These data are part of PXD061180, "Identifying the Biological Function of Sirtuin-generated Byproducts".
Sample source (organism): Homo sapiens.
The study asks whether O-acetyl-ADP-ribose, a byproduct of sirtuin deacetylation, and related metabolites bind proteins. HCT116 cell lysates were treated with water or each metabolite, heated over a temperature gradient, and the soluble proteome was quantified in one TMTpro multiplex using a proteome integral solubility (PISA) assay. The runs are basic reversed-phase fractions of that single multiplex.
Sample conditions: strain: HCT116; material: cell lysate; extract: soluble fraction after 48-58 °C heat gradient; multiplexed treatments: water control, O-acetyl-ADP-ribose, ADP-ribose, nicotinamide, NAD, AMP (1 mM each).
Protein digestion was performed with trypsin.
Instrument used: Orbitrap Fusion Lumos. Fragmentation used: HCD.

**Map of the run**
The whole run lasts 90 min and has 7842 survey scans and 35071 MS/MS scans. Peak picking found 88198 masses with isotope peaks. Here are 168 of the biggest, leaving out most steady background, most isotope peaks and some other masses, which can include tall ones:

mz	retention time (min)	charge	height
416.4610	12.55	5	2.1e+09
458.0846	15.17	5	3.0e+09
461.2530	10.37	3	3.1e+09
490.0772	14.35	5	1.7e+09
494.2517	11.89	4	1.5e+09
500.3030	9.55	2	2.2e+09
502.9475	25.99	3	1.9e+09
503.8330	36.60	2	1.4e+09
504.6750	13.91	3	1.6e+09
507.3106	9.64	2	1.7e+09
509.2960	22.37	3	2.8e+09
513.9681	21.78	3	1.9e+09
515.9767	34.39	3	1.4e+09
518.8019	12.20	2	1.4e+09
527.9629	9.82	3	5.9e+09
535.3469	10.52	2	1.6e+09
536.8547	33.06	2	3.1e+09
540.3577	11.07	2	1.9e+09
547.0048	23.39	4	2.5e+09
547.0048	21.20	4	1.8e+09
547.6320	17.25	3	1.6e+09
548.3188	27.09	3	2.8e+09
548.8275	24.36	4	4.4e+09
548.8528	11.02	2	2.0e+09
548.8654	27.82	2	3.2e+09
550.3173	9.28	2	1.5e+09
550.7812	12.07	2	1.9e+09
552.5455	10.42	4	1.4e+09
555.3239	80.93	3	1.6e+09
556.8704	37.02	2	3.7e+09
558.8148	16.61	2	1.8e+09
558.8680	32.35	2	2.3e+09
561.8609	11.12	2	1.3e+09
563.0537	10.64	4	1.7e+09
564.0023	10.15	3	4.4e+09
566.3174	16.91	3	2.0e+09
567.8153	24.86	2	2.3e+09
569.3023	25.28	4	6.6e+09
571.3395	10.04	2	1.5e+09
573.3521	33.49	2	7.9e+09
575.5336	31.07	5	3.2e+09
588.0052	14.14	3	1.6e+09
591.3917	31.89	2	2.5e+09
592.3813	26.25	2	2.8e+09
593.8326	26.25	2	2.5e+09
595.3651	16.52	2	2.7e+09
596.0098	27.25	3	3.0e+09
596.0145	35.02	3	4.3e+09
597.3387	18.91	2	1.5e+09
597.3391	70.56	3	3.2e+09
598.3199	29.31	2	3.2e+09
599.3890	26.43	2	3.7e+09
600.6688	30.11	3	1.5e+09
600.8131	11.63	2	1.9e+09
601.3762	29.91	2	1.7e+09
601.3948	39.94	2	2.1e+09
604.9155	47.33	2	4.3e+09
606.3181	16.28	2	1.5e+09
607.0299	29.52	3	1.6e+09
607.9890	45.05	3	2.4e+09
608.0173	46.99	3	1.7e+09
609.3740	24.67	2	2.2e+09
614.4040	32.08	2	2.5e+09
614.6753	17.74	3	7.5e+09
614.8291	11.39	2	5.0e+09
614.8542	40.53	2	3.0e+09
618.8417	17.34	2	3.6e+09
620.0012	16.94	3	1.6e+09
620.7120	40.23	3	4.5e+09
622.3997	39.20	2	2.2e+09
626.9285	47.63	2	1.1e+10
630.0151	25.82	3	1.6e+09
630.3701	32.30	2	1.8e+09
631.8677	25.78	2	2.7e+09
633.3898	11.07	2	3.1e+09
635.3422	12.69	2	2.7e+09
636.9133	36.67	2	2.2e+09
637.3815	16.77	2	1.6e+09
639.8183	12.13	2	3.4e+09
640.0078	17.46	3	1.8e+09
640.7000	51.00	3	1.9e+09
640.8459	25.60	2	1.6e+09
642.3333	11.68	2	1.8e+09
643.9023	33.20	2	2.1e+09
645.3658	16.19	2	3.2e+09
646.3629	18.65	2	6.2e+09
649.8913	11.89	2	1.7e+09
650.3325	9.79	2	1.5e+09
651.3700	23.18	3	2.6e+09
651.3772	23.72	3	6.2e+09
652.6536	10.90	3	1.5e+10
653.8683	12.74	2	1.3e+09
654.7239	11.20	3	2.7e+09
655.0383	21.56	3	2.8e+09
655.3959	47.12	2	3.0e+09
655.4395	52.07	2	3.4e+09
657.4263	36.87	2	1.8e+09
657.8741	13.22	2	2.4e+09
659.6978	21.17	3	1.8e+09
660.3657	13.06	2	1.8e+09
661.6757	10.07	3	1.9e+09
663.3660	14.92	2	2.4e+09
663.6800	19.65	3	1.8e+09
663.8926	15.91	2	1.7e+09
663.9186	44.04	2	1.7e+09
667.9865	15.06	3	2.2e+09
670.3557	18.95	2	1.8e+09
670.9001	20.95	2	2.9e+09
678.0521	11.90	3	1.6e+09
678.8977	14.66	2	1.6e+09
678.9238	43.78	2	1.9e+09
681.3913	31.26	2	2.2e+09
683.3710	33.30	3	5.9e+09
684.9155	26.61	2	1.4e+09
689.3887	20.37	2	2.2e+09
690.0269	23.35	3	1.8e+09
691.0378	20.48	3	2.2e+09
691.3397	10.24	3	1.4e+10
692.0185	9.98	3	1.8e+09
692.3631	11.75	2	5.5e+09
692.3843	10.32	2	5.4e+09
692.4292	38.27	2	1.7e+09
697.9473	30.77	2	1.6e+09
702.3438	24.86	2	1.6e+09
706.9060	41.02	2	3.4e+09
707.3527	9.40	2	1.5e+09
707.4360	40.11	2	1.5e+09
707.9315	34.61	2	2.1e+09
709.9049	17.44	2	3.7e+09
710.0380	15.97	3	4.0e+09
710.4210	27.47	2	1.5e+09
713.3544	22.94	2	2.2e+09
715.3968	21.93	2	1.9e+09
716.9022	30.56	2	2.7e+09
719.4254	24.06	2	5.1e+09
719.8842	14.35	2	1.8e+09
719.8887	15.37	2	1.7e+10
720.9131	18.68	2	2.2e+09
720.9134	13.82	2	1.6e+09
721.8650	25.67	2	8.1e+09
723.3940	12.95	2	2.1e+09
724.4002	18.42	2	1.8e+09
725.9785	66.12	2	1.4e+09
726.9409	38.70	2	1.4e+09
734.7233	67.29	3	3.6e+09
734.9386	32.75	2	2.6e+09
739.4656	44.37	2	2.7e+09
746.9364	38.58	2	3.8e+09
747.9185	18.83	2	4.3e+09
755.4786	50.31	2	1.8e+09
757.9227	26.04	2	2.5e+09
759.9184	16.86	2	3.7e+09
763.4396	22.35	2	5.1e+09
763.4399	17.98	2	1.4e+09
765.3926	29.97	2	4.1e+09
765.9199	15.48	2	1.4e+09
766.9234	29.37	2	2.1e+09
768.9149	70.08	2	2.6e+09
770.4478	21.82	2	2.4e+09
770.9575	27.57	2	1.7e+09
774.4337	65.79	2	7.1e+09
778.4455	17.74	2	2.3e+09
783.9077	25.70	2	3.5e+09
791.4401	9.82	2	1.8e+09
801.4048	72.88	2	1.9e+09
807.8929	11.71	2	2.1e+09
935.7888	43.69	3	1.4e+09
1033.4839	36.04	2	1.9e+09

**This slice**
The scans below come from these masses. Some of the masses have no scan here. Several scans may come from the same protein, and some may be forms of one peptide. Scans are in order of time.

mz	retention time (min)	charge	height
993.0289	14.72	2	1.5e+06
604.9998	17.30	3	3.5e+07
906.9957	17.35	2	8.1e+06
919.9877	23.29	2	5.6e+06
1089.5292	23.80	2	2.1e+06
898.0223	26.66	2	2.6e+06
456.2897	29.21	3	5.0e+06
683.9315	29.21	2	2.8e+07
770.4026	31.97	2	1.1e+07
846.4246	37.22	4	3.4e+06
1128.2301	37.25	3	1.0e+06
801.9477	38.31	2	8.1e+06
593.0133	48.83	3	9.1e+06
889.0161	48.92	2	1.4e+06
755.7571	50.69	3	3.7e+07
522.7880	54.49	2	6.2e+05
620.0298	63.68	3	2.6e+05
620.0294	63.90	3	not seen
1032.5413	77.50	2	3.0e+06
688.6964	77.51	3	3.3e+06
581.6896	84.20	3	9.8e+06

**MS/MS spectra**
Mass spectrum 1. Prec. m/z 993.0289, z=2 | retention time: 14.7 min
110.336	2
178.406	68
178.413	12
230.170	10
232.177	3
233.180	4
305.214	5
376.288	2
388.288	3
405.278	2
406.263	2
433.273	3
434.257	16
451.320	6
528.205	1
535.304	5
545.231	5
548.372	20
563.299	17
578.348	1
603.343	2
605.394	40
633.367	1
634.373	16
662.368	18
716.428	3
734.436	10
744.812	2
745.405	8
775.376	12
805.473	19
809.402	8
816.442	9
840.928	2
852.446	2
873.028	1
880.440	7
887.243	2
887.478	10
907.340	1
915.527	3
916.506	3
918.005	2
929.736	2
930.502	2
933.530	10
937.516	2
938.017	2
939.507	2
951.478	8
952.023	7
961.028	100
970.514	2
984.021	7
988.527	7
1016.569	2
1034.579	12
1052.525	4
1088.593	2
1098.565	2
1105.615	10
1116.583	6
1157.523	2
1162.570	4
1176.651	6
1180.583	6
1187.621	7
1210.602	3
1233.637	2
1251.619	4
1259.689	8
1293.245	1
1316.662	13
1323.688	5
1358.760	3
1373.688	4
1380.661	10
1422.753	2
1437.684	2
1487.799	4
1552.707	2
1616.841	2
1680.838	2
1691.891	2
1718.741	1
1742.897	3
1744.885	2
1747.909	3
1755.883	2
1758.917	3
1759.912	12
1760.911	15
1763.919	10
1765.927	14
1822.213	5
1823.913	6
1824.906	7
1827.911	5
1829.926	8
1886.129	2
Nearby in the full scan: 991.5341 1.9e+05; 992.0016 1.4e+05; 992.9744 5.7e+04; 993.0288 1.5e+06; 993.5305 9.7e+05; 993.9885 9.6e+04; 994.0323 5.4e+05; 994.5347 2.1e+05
Peptide candidates:
1. (tmtpro)-EEVM(ox)AATQAEGPK(tmtpro) [99%]
Source protein: Peptidylprolyl isomerase domain and WD repeat-containing protein 1 (PPWD1, Q96BP3)
Identified fragments: tag ion 305.214; a(1) 406.263; b(1) 434.257; y(1) 451.320; a(2) 535.304; y(2) 548.372; b(2) 563.299; y(3) 605.394; a(3) 634.373; b(3) 662.368; y(4)-H2O 716.428; y(4) 734.436; b(4)-CH4SO 745.405; y(5) 805.473; b(4) 809.402; b(5)-CH4SO 816.442; a(5) 852.446; b(5) 880.440; b(6)-CH4SO 887.478; y(6)-H2O 915.527; y(6)-NH3 916.506; y(6) 933.530; b(6) 951.478; precursor-CH4SO²⁺ 961.028; precursor-H2O²⁺ 984.021; b(7)-CH4SO 988.527; y(7)-H2O 1016.569; y(7) 1034.579; b(7) 1052.525; y(8)-NH3 1088.593; y(8) 1105.615; b(8)-CH4SO 1116.583; b(8)-H2O 1162.570; y(9) 1176.651; b(8) 1180.583; b(9)-CH4SO 1187.621; b(9) 1251.619; y(10)-CH4SO 1259.689; b(10)-CH4SO 1316.662; y(10) 1323.688; y(11)-CH4SO 1358.760; b(11)-CH4SO 1373.688; b(10) 1380.661; y(11) 1422.753; b(11) 1437.684; y(12)-CH4SO 1487.799

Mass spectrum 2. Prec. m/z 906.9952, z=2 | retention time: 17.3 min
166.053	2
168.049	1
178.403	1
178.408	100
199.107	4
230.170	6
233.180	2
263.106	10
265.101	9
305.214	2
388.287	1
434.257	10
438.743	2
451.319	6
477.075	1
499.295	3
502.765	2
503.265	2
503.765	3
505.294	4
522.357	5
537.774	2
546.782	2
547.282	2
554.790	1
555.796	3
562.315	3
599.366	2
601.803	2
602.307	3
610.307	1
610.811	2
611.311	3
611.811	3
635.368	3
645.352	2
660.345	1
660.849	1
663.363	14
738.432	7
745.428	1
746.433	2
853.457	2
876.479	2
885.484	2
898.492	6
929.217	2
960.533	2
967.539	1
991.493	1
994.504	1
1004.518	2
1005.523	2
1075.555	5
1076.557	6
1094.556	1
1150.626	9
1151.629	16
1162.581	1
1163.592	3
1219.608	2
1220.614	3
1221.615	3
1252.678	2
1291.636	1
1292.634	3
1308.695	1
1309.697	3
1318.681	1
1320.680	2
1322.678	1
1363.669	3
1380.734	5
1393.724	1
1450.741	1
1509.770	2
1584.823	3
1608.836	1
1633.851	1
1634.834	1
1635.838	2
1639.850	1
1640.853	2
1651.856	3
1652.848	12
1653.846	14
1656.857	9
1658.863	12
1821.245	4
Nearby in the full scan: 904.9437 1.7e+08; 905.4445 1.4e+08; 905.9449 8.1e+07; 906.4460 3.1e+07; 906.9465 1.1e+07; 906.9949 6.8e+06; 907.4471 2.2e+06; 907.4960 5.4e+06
Peptide candidates:
1. (tmtpro)-EAGTPSLDSEAK(tmtpro) [99%]
Source protein: B-cell CLL/lymphoma 9-like protein (BCL9L, Q86UU0)
Identified fragments: tag ion 305.214; b(1) 434.257; y(1) 451.319; b(2) 505.294; y(2) 522.357; b(3) 562.315; a(4) 635.368; b(4)-H2O 645.352; b(4) 663.363; y(4) 738.432; y(5) 853.457; b(7) 960.533; b(8) 1075.555; b(8) isotope 1076.557; y(8) 1150.626; b(9) 1162.581; b(10) 1291.636; y(10) 1308.695

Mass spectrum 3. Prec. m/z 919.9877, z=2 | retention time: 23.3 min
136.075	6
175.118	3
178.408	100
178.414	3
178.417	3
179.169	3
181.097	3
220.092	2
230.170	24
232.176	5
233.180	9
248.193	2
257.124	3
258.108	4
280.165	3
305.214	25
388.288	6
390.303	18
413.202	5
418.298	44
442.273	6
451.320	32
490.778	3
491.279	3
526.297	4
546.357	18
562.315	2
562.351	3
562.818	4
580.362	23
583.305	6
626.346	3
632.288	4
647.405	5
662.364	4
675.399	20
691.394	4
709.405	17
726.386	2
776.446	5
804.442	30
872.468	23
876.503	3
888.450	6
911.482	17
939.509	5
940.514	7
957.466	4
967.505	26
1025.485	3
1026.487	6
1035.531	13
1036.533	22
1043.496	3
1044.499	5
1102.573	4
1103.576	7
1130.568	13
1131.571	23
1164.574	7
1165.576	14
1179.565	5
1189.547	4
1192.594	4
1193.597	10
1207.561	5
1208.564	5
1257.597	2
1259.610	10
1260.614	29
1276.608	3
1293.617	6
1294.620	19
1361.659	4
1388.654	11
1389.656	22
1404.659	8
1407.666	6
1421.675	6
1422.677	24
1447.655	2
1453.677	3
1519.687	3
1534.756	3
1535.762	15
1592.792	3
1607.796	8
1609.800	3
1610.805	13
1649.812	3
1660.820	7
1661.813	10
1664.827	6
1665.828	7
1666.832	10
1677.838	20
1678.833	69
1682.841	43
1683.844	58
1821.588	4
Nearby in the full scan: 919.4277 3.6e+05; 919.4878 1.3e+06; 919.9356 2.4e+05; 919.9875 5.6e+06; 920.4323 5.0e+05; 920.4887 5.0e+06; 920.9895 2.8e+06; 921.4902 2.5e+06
Peptide candidates:
1. (tmtpro)-LQEEYYEEK(tmtpro) [99%]
Source protein: B-cell CLL/lymphoma 9-like protein (BCL9L, Q86UU0)
Identified fragments: Imm-Y 136.075; tag ion 305.214; a(1) 390.303; b(1) 418.298; y(1) 451.320; b(2) 546.357; y(2)-H2O 562.351; y(2) 580.362; a(3) 647.405; b(3) 675.399; y(3)-H2O 691.394; y(3) 709.405; a(4) 776.446; b(4) 804.442; y(4) 872.468; a(5) 939.509; b(5) 967.505; y(5) 1035.531; a(6) 1102.573; b(6) 1130.568; y(6) 1164.574; b(7) 1259.610; y(7) 1293.617; b(8) 1388.654; y(8)-NH3 1404.659; y(8) 1421.675

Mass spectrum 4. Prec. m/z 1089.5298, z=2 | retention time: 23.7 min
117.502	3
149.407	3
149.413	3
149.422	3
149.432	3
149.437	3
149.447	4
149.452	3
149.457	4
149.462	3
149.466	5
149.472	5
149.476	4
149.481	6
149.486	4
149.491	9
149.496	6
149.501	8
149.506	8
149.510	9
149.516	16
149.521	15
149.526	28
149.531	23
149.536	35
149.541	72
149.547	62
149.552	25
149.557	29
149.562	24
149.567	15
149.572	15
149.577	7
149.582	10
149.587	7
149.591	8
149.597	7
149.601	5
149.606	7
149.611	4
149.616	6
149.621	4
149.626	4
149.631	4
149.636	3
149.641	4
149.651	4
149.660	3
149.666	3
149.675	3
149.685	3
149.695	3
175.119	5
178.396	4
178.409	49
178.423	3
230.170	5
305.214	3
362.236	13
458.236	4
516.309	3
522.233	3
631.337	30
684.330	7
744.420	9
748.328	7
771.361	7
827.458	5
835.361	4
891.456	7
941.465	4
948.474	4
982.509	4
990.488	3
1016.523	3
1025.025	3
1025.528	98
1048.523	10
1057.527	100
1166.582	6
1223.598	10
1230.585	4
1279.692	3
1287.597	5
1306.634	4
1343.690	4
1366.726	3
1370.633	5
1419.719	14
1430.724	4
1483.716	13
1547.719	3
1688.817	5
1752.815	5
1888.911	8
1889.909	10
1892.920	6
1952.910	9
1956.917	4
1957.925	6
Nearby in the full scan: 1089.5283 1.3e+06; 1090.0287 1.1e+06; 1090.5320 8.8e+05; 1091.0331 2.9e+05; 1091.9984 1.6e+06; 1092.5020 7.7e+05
Peptide candidates:
1. (tmtpro)-GPGDLM(ox)GPQGLSPEEM(ox)AR [90%]
Source protein: B-cell CLL/lymphoma 9-like protein (BCL9L, Q86UU0)
Identified fragments: y(1) 175.119; tag ion 305.214; b(1) 362.236; y(4)-CH4SO 458.236; b(3) 516.309; y(4) 522.233; b(4) 631.337; y(6)-CH4SO 684.330; b(5) 744.420; y(6) 748.328; y(7)-CH4SO 771.361; b(6)-CH4SO 827.458; y(7) 835.361; b(6) 891.456; y(9)-CH4SO 941.465; b(7) 948.474; precursor-CH4SO²⁺ 1057.527; y(11)-CH4SO 1166.582; y(12)-CH4SO 1223.598; y(11) 1230.585; b(11)-CH4SO 1279.692; y(12) 1287.597; b(11) 1343.690; b(12)-CH4SO 1366.726; y(13)-CH4SO 1370.633; b(12) 1430.724; y(14)-CH4SO 1483.716; y(14) 1547.719; y(17)-CH4SO 1752.815

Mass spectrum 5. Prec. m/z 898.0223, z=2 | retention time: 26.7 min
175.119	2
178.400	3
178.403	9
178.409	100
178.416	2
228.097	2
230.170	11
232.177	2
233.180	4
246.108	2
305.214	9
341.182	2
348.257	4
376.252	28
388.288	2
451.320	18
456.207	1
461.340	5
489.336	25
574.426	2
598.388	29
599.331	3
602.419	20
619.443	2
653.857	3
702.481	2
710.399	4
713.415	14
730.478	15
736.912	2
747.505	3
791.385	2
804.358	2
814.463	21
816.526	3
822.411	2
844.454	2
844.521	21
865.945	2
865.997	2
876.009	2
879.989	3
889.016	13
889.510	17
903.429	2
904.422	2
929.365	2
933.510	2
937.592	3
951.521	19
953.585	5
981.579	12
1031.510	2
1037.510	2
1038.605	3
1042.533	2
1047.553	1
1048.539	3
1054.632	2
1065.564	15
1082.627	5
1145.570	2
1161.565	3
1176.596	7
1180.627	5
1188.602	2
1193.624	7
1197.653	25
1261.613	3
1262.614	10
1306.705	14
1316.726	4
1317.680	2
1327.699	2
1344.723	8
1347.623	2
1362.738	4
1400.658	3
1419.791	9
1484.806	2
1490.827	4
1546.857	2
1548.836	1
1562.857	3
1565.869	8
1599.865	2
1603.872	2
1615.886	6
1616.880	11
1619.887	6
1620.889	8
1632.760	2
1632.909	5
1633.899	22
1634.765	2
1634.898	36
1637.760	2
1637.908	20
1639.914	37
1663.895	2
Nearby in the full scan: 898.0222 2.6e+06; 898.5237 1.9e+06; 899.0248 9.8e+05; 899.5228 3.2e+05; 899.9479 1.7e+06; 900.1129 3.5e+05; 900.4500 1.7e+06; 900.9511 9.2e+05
Peptide candidates:
1. (tmtpro)-AILQNHTDFK(tmtpro) [99%]
Source protein: Histone-arginine methyltransferase CARM1 (CARM1, Q86X55)
Identified fragments: tag ion 305.214; a(1) 348.257; b(1) 376.252; y(1) 451.320; a(2) 461.340; b(2) 489.336; a(3) 574.426; y(2) 598.388; b(8)²⁺ 599.331; b(3) 602.419; y(8)²⁺ 653.857; a(4) 702.481; y(9)²⁺ 710.399; y(3) 713.415; b(4) 730.478; y(4) 814.463; a(5) 816.526; b(5) 844.521; precursor-H2O²⁺ 889.016; precursor-NH3²⁺ 889.510; y(5)-H2O 933.510; y(5) 951.521; a(6) 953.585; b(6) 981.579; y(6)-H2O 1047.553; y(6)-NH3 1048.539; a(7) 1054.632; y(6) 1065.564; b(7) 1082.627; y(7)-NH3 1176.596; b(8)-NH3 1180.627; y(7) 1193.624; b(8) 1197.653; y(8) 1306.705; a(9) 1316.726; b(9)-NH3 1327.699; b(9) 1344.723; y(9) 1419.791

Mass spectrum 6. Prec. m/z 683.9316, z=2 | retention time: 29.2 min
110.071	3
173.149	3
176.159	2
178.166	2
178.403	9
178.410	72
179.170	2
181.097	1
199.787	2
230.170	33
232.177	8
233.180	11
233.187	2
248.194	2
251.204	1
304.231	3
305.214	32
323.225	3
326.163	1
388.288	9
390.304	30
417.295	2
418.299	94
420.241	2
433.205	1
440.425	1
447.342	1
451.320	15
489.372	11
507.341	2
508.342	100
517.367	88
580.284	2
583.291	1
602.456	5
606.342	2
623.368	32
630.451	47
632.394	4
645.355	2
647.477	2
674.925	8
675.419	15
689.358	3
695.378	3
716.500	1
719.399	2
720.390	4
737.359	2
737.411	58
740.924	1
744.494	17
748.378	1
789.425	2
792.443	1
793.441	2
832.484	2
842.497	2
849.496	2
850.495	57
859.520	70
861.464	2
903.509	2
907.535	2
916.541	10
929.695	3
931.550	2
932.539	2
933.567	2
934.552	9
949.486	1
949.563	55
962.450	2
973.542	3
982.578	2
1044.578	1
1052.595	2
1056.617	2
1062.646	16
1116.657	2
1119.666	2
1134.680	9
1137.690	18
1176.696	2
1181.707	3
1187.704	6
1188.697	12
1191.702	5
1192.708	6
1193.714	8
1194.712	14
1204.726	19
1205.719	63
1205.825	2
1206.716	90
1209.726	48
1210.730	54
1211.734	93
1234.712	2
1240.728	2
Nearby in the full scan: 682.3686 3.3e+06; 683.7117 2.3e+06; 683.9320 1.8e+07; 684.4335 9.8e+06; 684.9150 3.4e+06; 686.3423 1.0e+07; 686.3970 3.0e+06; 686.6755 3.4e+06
Peptide candidates:
1. (tmtpro)-LVINDGK(tmtpro) [99%]
Source protein: Adenosine 5'-monophosphoramidase HINT2 (HINT2, Q9BX68)
Identified fragments: tag ion 305.214; a(1) 390.304; b(1) 418.299; y(1) 451.320; a(2) 489.372; y(2) 508.342; b(2) 517.367; a(3) 602.456; y(3)-NH3 606.342; y(3) 623.368; b(3) 630.451; precursor-H2O²⁺ 674.925; precursor-NH3²⁺ 675.419; a(4) 716.500; y(4)-H2O 719.399; y(4)-NH3 720.390; y(4) 737.411; b(4) 744.494; y(5)-H2O 832.484; b(5)-NH3 842.497; y(5) 850.495; b(5) 859.520; b(6) 916.541; y(6)-H2O 931.550; y(6)-NH3 932.539; y(6) 949.563

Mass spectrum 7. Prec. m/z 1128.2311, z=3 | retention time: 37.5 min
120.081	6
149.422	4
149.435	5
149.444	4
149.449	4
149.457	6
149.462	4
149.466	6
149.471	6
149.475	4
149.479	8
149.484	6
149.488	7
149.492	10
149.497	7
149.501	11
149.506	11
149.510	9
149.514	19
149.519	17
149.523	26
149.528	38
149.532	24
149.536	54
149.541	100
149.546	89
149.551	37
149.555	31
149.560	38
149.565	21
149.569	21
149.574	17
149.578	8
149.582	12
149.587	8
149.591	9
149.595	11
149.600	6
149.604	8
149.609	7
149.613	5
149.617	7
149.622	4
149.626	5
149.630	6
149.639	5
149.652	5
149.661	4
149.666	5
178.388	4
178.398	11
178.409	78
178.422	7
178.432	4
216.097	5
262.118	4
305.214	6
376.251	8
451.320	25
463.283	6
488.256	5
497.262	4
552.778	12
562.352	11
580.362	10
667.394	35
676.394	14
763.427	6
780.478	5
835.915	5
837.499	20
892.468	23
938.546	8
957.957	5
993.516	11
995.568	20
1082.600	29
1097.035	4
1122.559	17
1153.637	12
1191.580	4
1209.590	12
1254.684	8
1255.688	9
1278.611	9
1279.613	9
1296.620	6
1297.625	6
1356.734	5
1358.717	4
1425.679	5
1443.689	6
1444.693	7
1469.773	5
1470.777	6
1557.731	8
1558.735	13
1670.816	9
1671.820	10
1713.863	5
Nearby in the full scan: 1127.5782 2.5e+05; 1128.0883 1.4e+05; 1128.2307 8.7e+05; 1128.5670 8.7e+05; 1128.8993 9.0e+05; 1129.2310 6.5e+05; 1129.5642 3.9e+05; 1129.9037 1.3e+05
Peptide candidates:
1. (tmtpro)-ASVNSETESSFNINENTTASGTGLSEK(tmtpro) [99%]
Source protein: mRNA cap guanine-N(7) methyltransferase (RNMT, O43148)
Identified fragments: Imm-F 120.081; ASG internal 216.097; tag ion 305.214; b(1) 376.251; y(1) 451.320; b(2) 463.283; b(3) 562.352; y(2) 580.362; y(3) 667.394; b(4) 676.394; b(5) 763.427; y(4) 780.478; y(5) 837.499; b(6) 892.468; y(6) 938.546; b(7) 993.516; y(7) 995.568; y(8) 1082.600; b(8) 1122.559; y(9) 1153.637; b(9)-H2O 1191.580; b(9) 1209.590; y(10) 1254.684; y(10) isotope 1255.688; b(10)-H2O 1278.611; b(10)-H2O isotope 1279.613; b(10) 1296.620; b(10) isotope 1297.625; b(11)-H2O 1425.679; b(11) 1443.689; b(11) isotope 1444.693; y(12) 1469.773; y(12) isotope 1470.777; b(12) 1557.731; b(12) isotope 1558.735; b(13) 1670.816; b(13) isotope 1671.820

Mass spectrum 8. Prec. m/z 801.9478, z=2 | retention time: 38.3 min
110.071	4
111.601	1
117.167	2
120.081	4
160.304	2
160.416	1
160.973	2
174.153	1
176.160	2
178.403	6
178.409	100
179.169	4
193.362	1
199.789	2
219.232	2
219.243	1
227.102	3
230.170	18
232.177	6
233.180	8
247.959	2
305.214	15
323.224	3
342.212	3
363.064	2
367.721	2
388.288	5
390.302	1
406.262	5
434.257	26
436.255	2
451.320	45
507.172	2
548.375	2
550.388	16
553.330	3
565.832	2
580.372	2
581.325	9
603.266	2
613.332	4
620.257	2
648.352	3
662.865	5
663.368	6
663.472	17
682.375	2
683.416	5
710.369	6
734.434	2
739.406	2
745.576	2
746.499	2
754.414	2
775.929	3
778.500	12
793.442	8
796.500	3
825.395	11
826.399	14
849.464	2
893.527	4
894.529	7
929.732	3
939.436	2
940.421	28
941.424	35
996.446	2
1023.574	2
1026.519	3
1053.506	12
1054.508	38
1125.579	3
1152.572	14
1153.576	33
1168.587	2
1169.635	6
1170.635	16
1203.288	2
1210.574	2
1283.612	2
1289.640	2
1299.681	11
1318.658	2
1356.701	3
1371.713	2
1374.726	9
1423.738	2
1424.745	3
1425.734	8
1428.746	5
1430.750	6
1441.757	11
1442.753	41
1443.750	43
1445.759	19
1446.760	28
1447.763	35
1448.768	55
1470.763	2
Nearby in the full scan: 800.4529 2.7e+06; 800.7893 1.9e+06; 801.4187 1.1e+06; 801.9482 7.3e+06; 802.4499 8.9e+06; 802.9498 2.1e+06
Peptide candidates:
1. (tmtpro)-EFEDDLVK(tmtpro) [99%]
Source protein: mRNA cap guanine-N(7) methyltransferase (RNMT, O43148)
Identified fragments: Imm-F 120.081; tag ion 305.214; a(1) 406.262; b(1) 434.257; y(1) 451.320; FEDD internal 507.172; y(2) 550.388; a(2) 553.330; b(2) 581.325; y(3) 663.472; a(3) 682.375; b(3) 710.369; y(4) 778.500; b(4) 825.395; y(5) 893.527; b(5) 940.421; b(6) 1053.506; b(7) 1152.572; y(7) 1169.635

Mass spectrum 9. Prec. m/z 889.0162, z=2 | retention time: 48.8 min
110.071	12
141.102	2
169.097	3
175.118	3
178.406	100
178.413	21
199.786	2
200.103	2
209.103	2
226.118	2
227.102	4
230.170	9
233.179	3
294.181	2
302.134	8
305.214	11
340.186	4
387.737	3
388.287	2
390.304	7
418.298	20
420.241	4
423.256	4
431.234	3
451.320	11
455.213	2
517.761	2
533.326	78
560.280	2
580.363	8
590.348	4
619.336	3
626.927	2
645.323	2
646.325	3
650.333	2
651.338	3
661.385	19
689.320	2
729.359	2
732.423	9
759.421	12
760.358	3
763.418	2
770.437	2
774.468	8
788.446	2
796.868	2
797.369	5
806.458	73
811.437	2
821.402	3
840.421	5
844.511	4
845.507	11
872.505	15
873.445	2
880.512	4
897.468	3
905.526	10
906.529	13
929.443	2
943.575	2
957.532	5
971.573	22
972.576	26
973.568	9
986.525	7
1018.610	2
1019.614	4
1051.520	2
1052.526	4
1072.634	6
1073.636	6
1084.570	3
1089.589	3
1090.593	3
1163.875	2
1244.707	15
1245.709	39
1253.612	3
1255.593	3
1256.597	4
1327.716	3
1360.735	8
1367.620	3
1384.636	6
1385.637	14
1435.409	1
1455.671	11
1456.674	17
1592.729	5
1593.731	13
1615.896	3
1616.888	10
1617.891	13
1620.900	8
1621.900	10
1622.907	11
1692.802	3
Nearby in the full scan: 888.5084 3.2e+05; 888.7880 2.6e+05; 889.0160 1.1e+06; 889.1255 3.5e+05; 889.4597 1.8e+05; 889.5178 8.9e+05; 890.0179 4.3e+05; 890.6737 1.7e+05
Peptide candidates:
1. (tmtpro)-LDPEIVPEEK(tmtpro) [99%]
Source protein: mRNA cap guanine-N(7) methyltransferase (RNMT, O43148)
Identified fragments: tag ion 305.214; PEI internal 340.186; a(1) 390.304; b(1) 418.298; y(1) 451.320; DPEI internal 455.213; b(2) 533.326; y(2) 580.363; b(4) 759.421; y(4)-H2O 788.446; y(4) 806.458; a(5) 844.511; b(5) 872.505; y(5) 905.526; a(6) 943.575; b(6) 971.573; b(6) isotope 972.576; y(6) 1018.610; y(8) 1244.707

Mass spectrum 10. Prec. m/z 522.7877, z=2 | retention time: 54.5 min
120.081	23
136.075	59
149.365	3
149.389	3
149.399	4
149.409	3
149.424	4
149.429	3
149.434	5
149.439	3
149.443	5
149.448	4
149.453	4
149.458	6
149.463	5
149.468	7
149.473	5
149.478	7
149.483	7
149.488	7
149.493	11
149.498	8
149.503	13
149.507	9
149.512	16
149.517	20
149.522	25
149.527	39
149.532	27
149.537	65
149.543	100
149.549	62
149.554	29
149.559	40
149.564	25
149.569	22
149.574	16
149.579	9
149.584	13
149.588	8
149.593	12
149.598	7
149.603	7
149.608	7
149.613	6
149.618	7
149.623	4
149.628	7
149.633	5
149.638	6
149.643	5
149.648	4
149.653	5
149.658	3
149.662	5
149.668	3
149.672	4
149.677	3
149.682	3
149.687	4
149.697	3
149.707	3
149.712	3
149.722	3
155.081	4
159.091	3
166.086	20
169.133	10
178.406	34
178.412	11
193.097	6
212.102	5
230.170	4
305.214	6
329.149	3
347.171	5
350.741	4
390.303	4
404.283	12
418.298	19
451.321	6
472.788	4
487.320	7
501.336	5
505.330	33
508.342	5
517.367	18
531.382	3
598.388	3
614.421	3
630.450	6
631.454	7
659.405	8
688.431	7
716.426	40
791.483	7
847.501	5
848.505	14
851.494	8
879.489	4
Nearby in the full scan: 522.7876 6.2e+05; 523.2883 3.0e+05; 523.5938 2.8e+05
Peptide candidates:
1. (tmtpro)-LSPGGYF [55%]
Source protein: mRNA cap guanine-N(7) methyltransferase (RNMT, O43148), if the peptide is right
Identified fragments: Imm-F 120.081; Imm-Y 136.075; y(1) 166.086; tag ion 305.214; y(2) 329.149; a(1) 390.303; b(1) 418.298; b(2)-H2O 487.320; b(2) 505.330; b(4) 659.405; a(5) 688.431; b(5) 716.426; a(6) 851.494; b(6) 879.489

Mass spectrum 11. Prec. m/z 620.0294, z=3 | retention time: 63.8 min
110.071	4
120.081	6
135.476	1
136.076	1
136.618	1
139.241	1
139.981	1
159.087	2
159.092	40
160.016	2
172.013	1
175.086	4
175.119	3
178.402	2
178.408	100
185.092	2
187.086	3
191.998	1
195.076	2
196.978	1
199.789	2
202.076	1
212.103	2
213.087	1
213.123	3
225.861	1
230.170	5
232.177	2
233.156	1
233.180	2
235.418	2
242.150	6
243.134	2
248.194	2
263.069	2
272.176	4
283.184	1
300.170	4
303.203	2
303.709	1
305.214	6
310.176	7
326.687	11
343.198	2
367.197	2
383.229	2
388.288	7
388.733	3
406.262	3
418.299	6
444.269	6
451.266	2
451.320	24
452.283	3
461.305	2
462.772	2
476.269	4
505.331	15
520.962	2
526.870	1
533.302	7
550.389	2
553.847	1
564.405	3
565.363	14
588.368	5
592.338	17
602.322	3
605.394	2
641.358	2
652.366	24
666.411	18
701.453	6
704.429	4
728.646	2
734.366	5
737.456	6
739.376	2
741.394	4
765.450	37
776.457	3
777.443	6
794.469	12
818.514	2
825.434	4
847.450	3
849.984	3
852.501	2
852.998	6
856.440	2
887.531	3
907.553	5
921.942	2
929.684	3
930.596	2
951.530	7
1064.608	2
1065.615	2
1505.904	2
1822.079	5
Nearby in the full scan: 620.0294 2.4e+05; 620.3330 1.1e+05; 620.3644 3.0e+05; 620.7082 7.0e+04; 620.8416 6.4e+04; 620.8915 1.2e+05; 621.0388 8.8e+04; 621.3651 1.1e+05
Peptide candidates:
1. (tmtpro)-TVM(ox)LWLQTNK(tmtpro) [99%]
Source protein: F-actin-capping protein subunit beta (CAPZB, P47756)
Identified fragments: Imm-W 159.092; y(2)²⁺ 283.184; tag ion 305.214; LQT internal 343.198; y(4)-H2O²⁺ 388.733; b(1) 406.262; y(1) 451.320; b(2) 505.331; y(2) 565.363; b(3)-CH4SO 588.368; b(3) 652.366; y(3) 666.411; b(4)-CH4SO 701.453; a(4) 737.456; b(4) 765.450; y(4)-H2O 776.457; y(4)-NH3 777.443; y(4) 794.469; b(5)-CH4SO 887.531; y(5) 907.553; b(5) 951.530; b(6) 1064.608; b(6) isotope 1065.615

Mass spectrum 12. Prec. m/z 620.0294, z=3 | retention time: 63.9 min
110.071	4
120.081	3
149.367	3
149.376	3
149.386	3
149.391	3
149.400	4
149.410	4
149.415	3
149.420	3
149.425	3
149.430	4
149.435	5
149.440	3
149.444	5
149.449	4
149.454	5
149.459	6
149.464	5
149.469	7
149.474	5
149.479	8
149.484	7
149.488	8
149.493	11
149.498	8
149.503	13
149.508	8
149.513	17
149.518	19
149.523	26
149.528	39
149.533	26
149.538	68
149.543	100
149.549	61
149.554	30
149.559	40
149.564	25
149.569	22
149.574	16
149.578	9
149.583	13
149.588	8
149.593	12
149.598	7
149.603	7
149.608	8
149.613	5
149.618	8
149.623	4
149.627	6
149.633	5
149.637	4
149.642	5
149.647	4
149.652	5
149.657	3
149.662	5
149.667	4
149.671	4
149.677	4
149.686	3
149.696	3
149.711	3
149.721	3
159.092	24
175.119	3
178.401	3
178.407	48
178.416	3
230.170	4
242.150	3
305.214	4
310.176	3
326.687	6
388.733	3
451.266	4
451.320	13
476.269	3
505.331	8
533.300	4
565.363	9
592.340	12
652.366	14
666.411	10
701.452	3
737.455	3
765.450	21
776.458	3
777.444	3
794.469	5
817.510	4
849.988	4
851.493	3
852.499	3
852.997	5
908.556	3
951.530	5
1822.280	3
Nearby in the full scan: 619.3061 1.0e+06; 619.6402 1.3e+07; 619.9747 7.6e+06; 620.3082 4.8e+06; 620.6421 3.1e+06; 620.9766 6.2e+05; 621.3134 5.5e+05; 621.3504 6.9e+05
The same precursor as scan 11 and at about the same time. Recurring here: that scan's b(2), b(3), b(4), b(5), y(1), y(2), y(3) and y(4).
Peptide candidates:
1. (tmtpro)-TVM(ox)LWLQTNK(tmtpro) [90%]
Source protein: F-actin-capping protein subunit beta (CAPZB, P47756)
Identified fragments: Imm-W 159.092; tag ion 305.214; y(4)-H2O²⁺ 388.733; y(1) 451.320; b(2) 505.331; y(2) 565.363; b(3) 652.366; y(3) 666.411; b(4)-CH4SO 701.452; a(4) 737.455; b(4) 765.450; y(4)-H2O 776.458; y(4)-NH3 777.444; y(4) 794.469; b(5) 951.530

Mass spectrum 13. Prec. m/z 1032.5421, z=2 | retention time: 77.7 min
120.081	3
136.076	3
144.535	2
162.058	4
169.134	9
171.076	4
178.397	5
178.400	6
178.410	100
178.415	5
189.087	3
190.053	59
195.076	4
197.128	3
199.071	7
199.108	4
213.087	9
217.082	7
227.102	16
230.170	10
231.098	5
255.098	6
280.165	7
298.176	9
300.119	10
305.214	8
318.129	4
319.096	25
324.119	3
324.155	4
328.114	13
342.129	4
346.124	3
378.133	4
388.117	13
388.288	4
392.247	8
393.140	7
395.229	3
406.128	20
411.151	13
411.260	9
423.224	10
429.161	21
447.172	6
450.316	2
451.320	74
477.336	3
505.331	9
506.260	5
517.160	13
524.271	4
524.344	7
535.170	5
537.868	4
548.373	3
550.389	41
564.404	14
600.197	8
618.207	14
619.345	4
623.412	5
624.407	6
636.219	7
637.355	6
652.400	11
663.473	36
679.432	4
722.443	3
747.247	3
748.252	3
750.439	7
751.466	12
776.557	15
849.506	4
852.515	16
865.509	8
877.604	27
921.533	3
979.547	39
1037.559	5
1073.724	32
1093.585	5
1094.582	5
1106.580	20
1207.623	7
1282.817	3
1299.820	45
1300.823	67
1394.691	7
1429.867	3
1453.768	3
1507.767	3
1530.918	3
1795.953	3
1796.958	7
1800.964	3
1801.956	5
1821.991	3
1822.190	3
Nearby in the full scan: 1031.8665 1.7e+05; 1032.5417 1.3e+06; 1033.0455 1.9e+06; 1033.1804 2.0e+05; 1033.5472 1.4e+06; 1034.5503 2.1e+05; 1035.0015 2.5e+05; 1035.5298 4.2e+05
Peptide candidates:
1. (ac)-M(ox)ESETEPEPVTLLVK(tmtpro) [99%]
Source protein: Homocysteine-responsive endoplasmic reticulum-resident ubiquitin-like domain member 1 protein (HERPUD1, Q15011)
Identified fragments: a(1) 162.058; b(1) 190.053; b(2)-CH4SO 255.098; PVT-H2O internal 280.165; PVT internal 298.176; SET-H2O internal 300.119; tag ion 305.214; SET internal 318.129; b(2) 319.096; PEP internal 324.155; ESE-H2O internal 328.114; b(3)-CH4SO 342.129; ESE internal 346.124; a(3) 378.133; b(3)-H2O 388.117; b(3) 406.128; PVTL internal 411.260; PEPV internal 423.224; ESET internal 447.172; y(1) 451.320; b(4)-H2O 517.160; PEPVT internal 524.271; PVTLL internal 524.344; b(4) 535.170; y(2) 550.389; b(5)-H2O 618.207; PVTLLV internal 623.412; b(5) 636.219; PEPVTL internal 637.355; y(3) 663.473; b(6)-H2O 747.247; y(4) 776.557; y(5) 877.604; y(7) 1073.724; y(9) 1299.820; y(9) isotope 1300.823

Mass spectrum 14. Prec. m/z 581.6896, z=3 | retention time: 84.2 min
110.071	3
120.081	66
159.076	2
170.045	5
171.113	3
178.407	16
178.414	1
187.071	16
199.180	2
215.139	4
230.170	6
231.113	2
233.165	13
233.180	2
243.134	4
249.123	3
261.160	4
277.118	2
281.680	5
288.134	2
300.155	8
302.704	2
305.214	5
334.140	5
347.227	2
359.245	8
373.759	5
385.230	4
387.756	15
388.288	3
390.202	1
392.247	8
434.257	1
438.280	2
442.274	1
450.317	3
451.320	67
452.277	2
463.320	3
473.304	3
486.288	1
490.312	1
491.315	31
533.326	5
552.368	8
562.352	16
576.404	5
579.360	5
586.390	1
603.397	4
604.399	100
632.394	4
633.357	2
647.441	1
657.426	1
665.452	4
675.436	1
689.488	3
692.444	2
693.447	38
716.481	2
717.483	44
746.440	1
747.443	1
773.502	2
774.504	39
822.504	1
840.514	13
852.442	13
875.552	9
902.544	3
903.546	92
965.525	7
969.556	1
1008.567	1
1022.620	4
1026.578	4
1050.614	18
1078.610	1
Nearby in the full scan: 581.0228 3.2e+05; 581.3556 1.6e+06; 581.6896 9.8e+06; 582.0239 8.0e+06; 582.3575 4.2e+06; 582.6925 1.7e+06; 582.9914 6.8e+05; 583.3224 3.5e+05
Peptide candidates:
1. (tmtpro)-SVLIGEFLEK(tmtpro) [99%]
Source protein: mRNA cap guanine-N(7) methyltransferase (RNMT, O43148)
Identified fragments: Imm-F 120.081; GE-CO internal 159.076; IG internal 171.113; GE internal 187.071; LE-CO internal 215.139; FL-CO internal 233.165; LE internal 243.134; EF-CO internal 249.123; FL internal 261.160; EF internal 277.118; y(2)-H2O²⁺ 281.680; IGE internal 300.155; tag ion 305.214; GEF internal 334.140; y(3)²⁺ 347.227; EFL internal 390.202; b(1) 392.247; y(1) 451.320; a(2) 463.320; b(2)-H2O 473.304; b(2) 491.315; y(2)-H2O 562.352; a(3) 576.404; b(3)-H2O 586.390; b(3) 604.399; y(3)-H2O 675.436; a(4) 689.488; y(3) 693.447; b(4) 717.483; b(5) 774.504; y(4)-H2O 822.504; y(4) 840.514; a(6) 875.552; b(6) 903.546; y(5) 969.556; y(6)-H2O 1008.567; a(7) 1022.620; y(6) 1026.578; b(7) 1050.614

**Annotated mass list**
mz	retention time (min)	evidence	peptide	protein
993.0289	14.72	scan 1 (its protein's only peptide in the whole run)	(tmtpro)-EEVM(ox)AATQAEGPK(tmtpro)	PPWD1 (rests on one peptide)
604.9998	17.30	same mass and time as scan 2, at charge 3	(tmtpro)-EAGTPSLDSEAK(tmtpro)	BCL9L
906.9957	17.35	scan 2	(tmtpro)-EAGTPSLDSEAK(tmtpro)	BCL9L
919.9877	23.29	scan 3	(tmtpro)-LQEEYYEEK(tmtpro)	BCL9L
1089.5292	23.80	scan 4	(tmtpro)-GPGDLM(ox)GPQGLSPEEM(ox)AR	BCL9L
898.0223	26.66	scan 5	(tmtpro)-AILQNHTDFK(tmtpro)	CARM1
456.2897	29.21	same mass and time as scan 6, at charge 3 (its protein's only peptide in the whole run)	(tmtpro)-LVINDGK(tmtpro)	HINT2 (rests on one peptide)
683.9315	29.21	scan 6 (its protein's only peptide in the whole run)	(tmtpro)-LVINDGK(tmtpro)	HINT2 (rests on one peptide)
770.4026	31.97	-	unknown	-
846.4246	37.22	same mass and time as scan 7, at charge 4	(tmtpro)-ASVNSETESSFNINENTTASGTGLSEK(tmtpro)	RNMT
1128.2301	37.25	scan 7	(tmtpro)-ASVNSETESSFNINENTTASGTGLSEK(tmtpro)	RNMT
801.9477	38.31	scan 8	(tmtpro)-EFEDDLVK(tmtpro)	RNMT
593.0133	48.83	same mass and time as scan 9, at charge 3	(tmtpro)-LDPEIVPEEK(tmtpro)	RNMT
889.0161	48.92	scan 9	(tmtpro)-LDPEIVPEEK(tmtpro)	RNMT
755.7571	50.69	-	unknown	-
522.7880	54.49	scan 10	(tmtpro)-LSPGGYF (uncertain)	RNMT, if the peptide is right
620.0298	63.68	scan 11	(tmtpro)-TVM(ox)LWLQTNK(tmtpro)	CAPZB
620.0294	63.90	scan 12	(tmtpro)-TVM(ox)LWLQTNK(tmtpro)	CAPZB
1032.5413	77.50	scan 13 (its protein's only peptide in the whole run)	(ac)-M(ox)ESETEPEPVTLLVK(tmtpro)	HERPUD1 (rests on one peptide)
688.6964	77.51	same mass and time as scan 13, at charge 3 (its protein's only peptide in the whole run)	(ac)-M(ox)ESETEPEPVTLLVK(tmtpro)	HERPUD1 (rests on one peptide)
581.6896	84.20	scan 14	(tmtpro)-SVLIGEFLEK(tmtpro)	RNMT

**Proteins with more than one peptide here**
- Scans 2, 3 and 4: 3 peptides of B-cell CLL/lymphoma 9-like protein (BCL9L, Q86UU0). These scans cover residues 126-137, 523-531 and 802-819 of its 1499 residues.
- Scans 7, 8, 9 and 14: 4 peptides of mRNA cap guanine-N(7) methyltransferase (RNMT, O43148). These scans cover residues 20-46, 61-68, 84-93 and 181-190 of its 476 residues. Scan 10 may belong here too.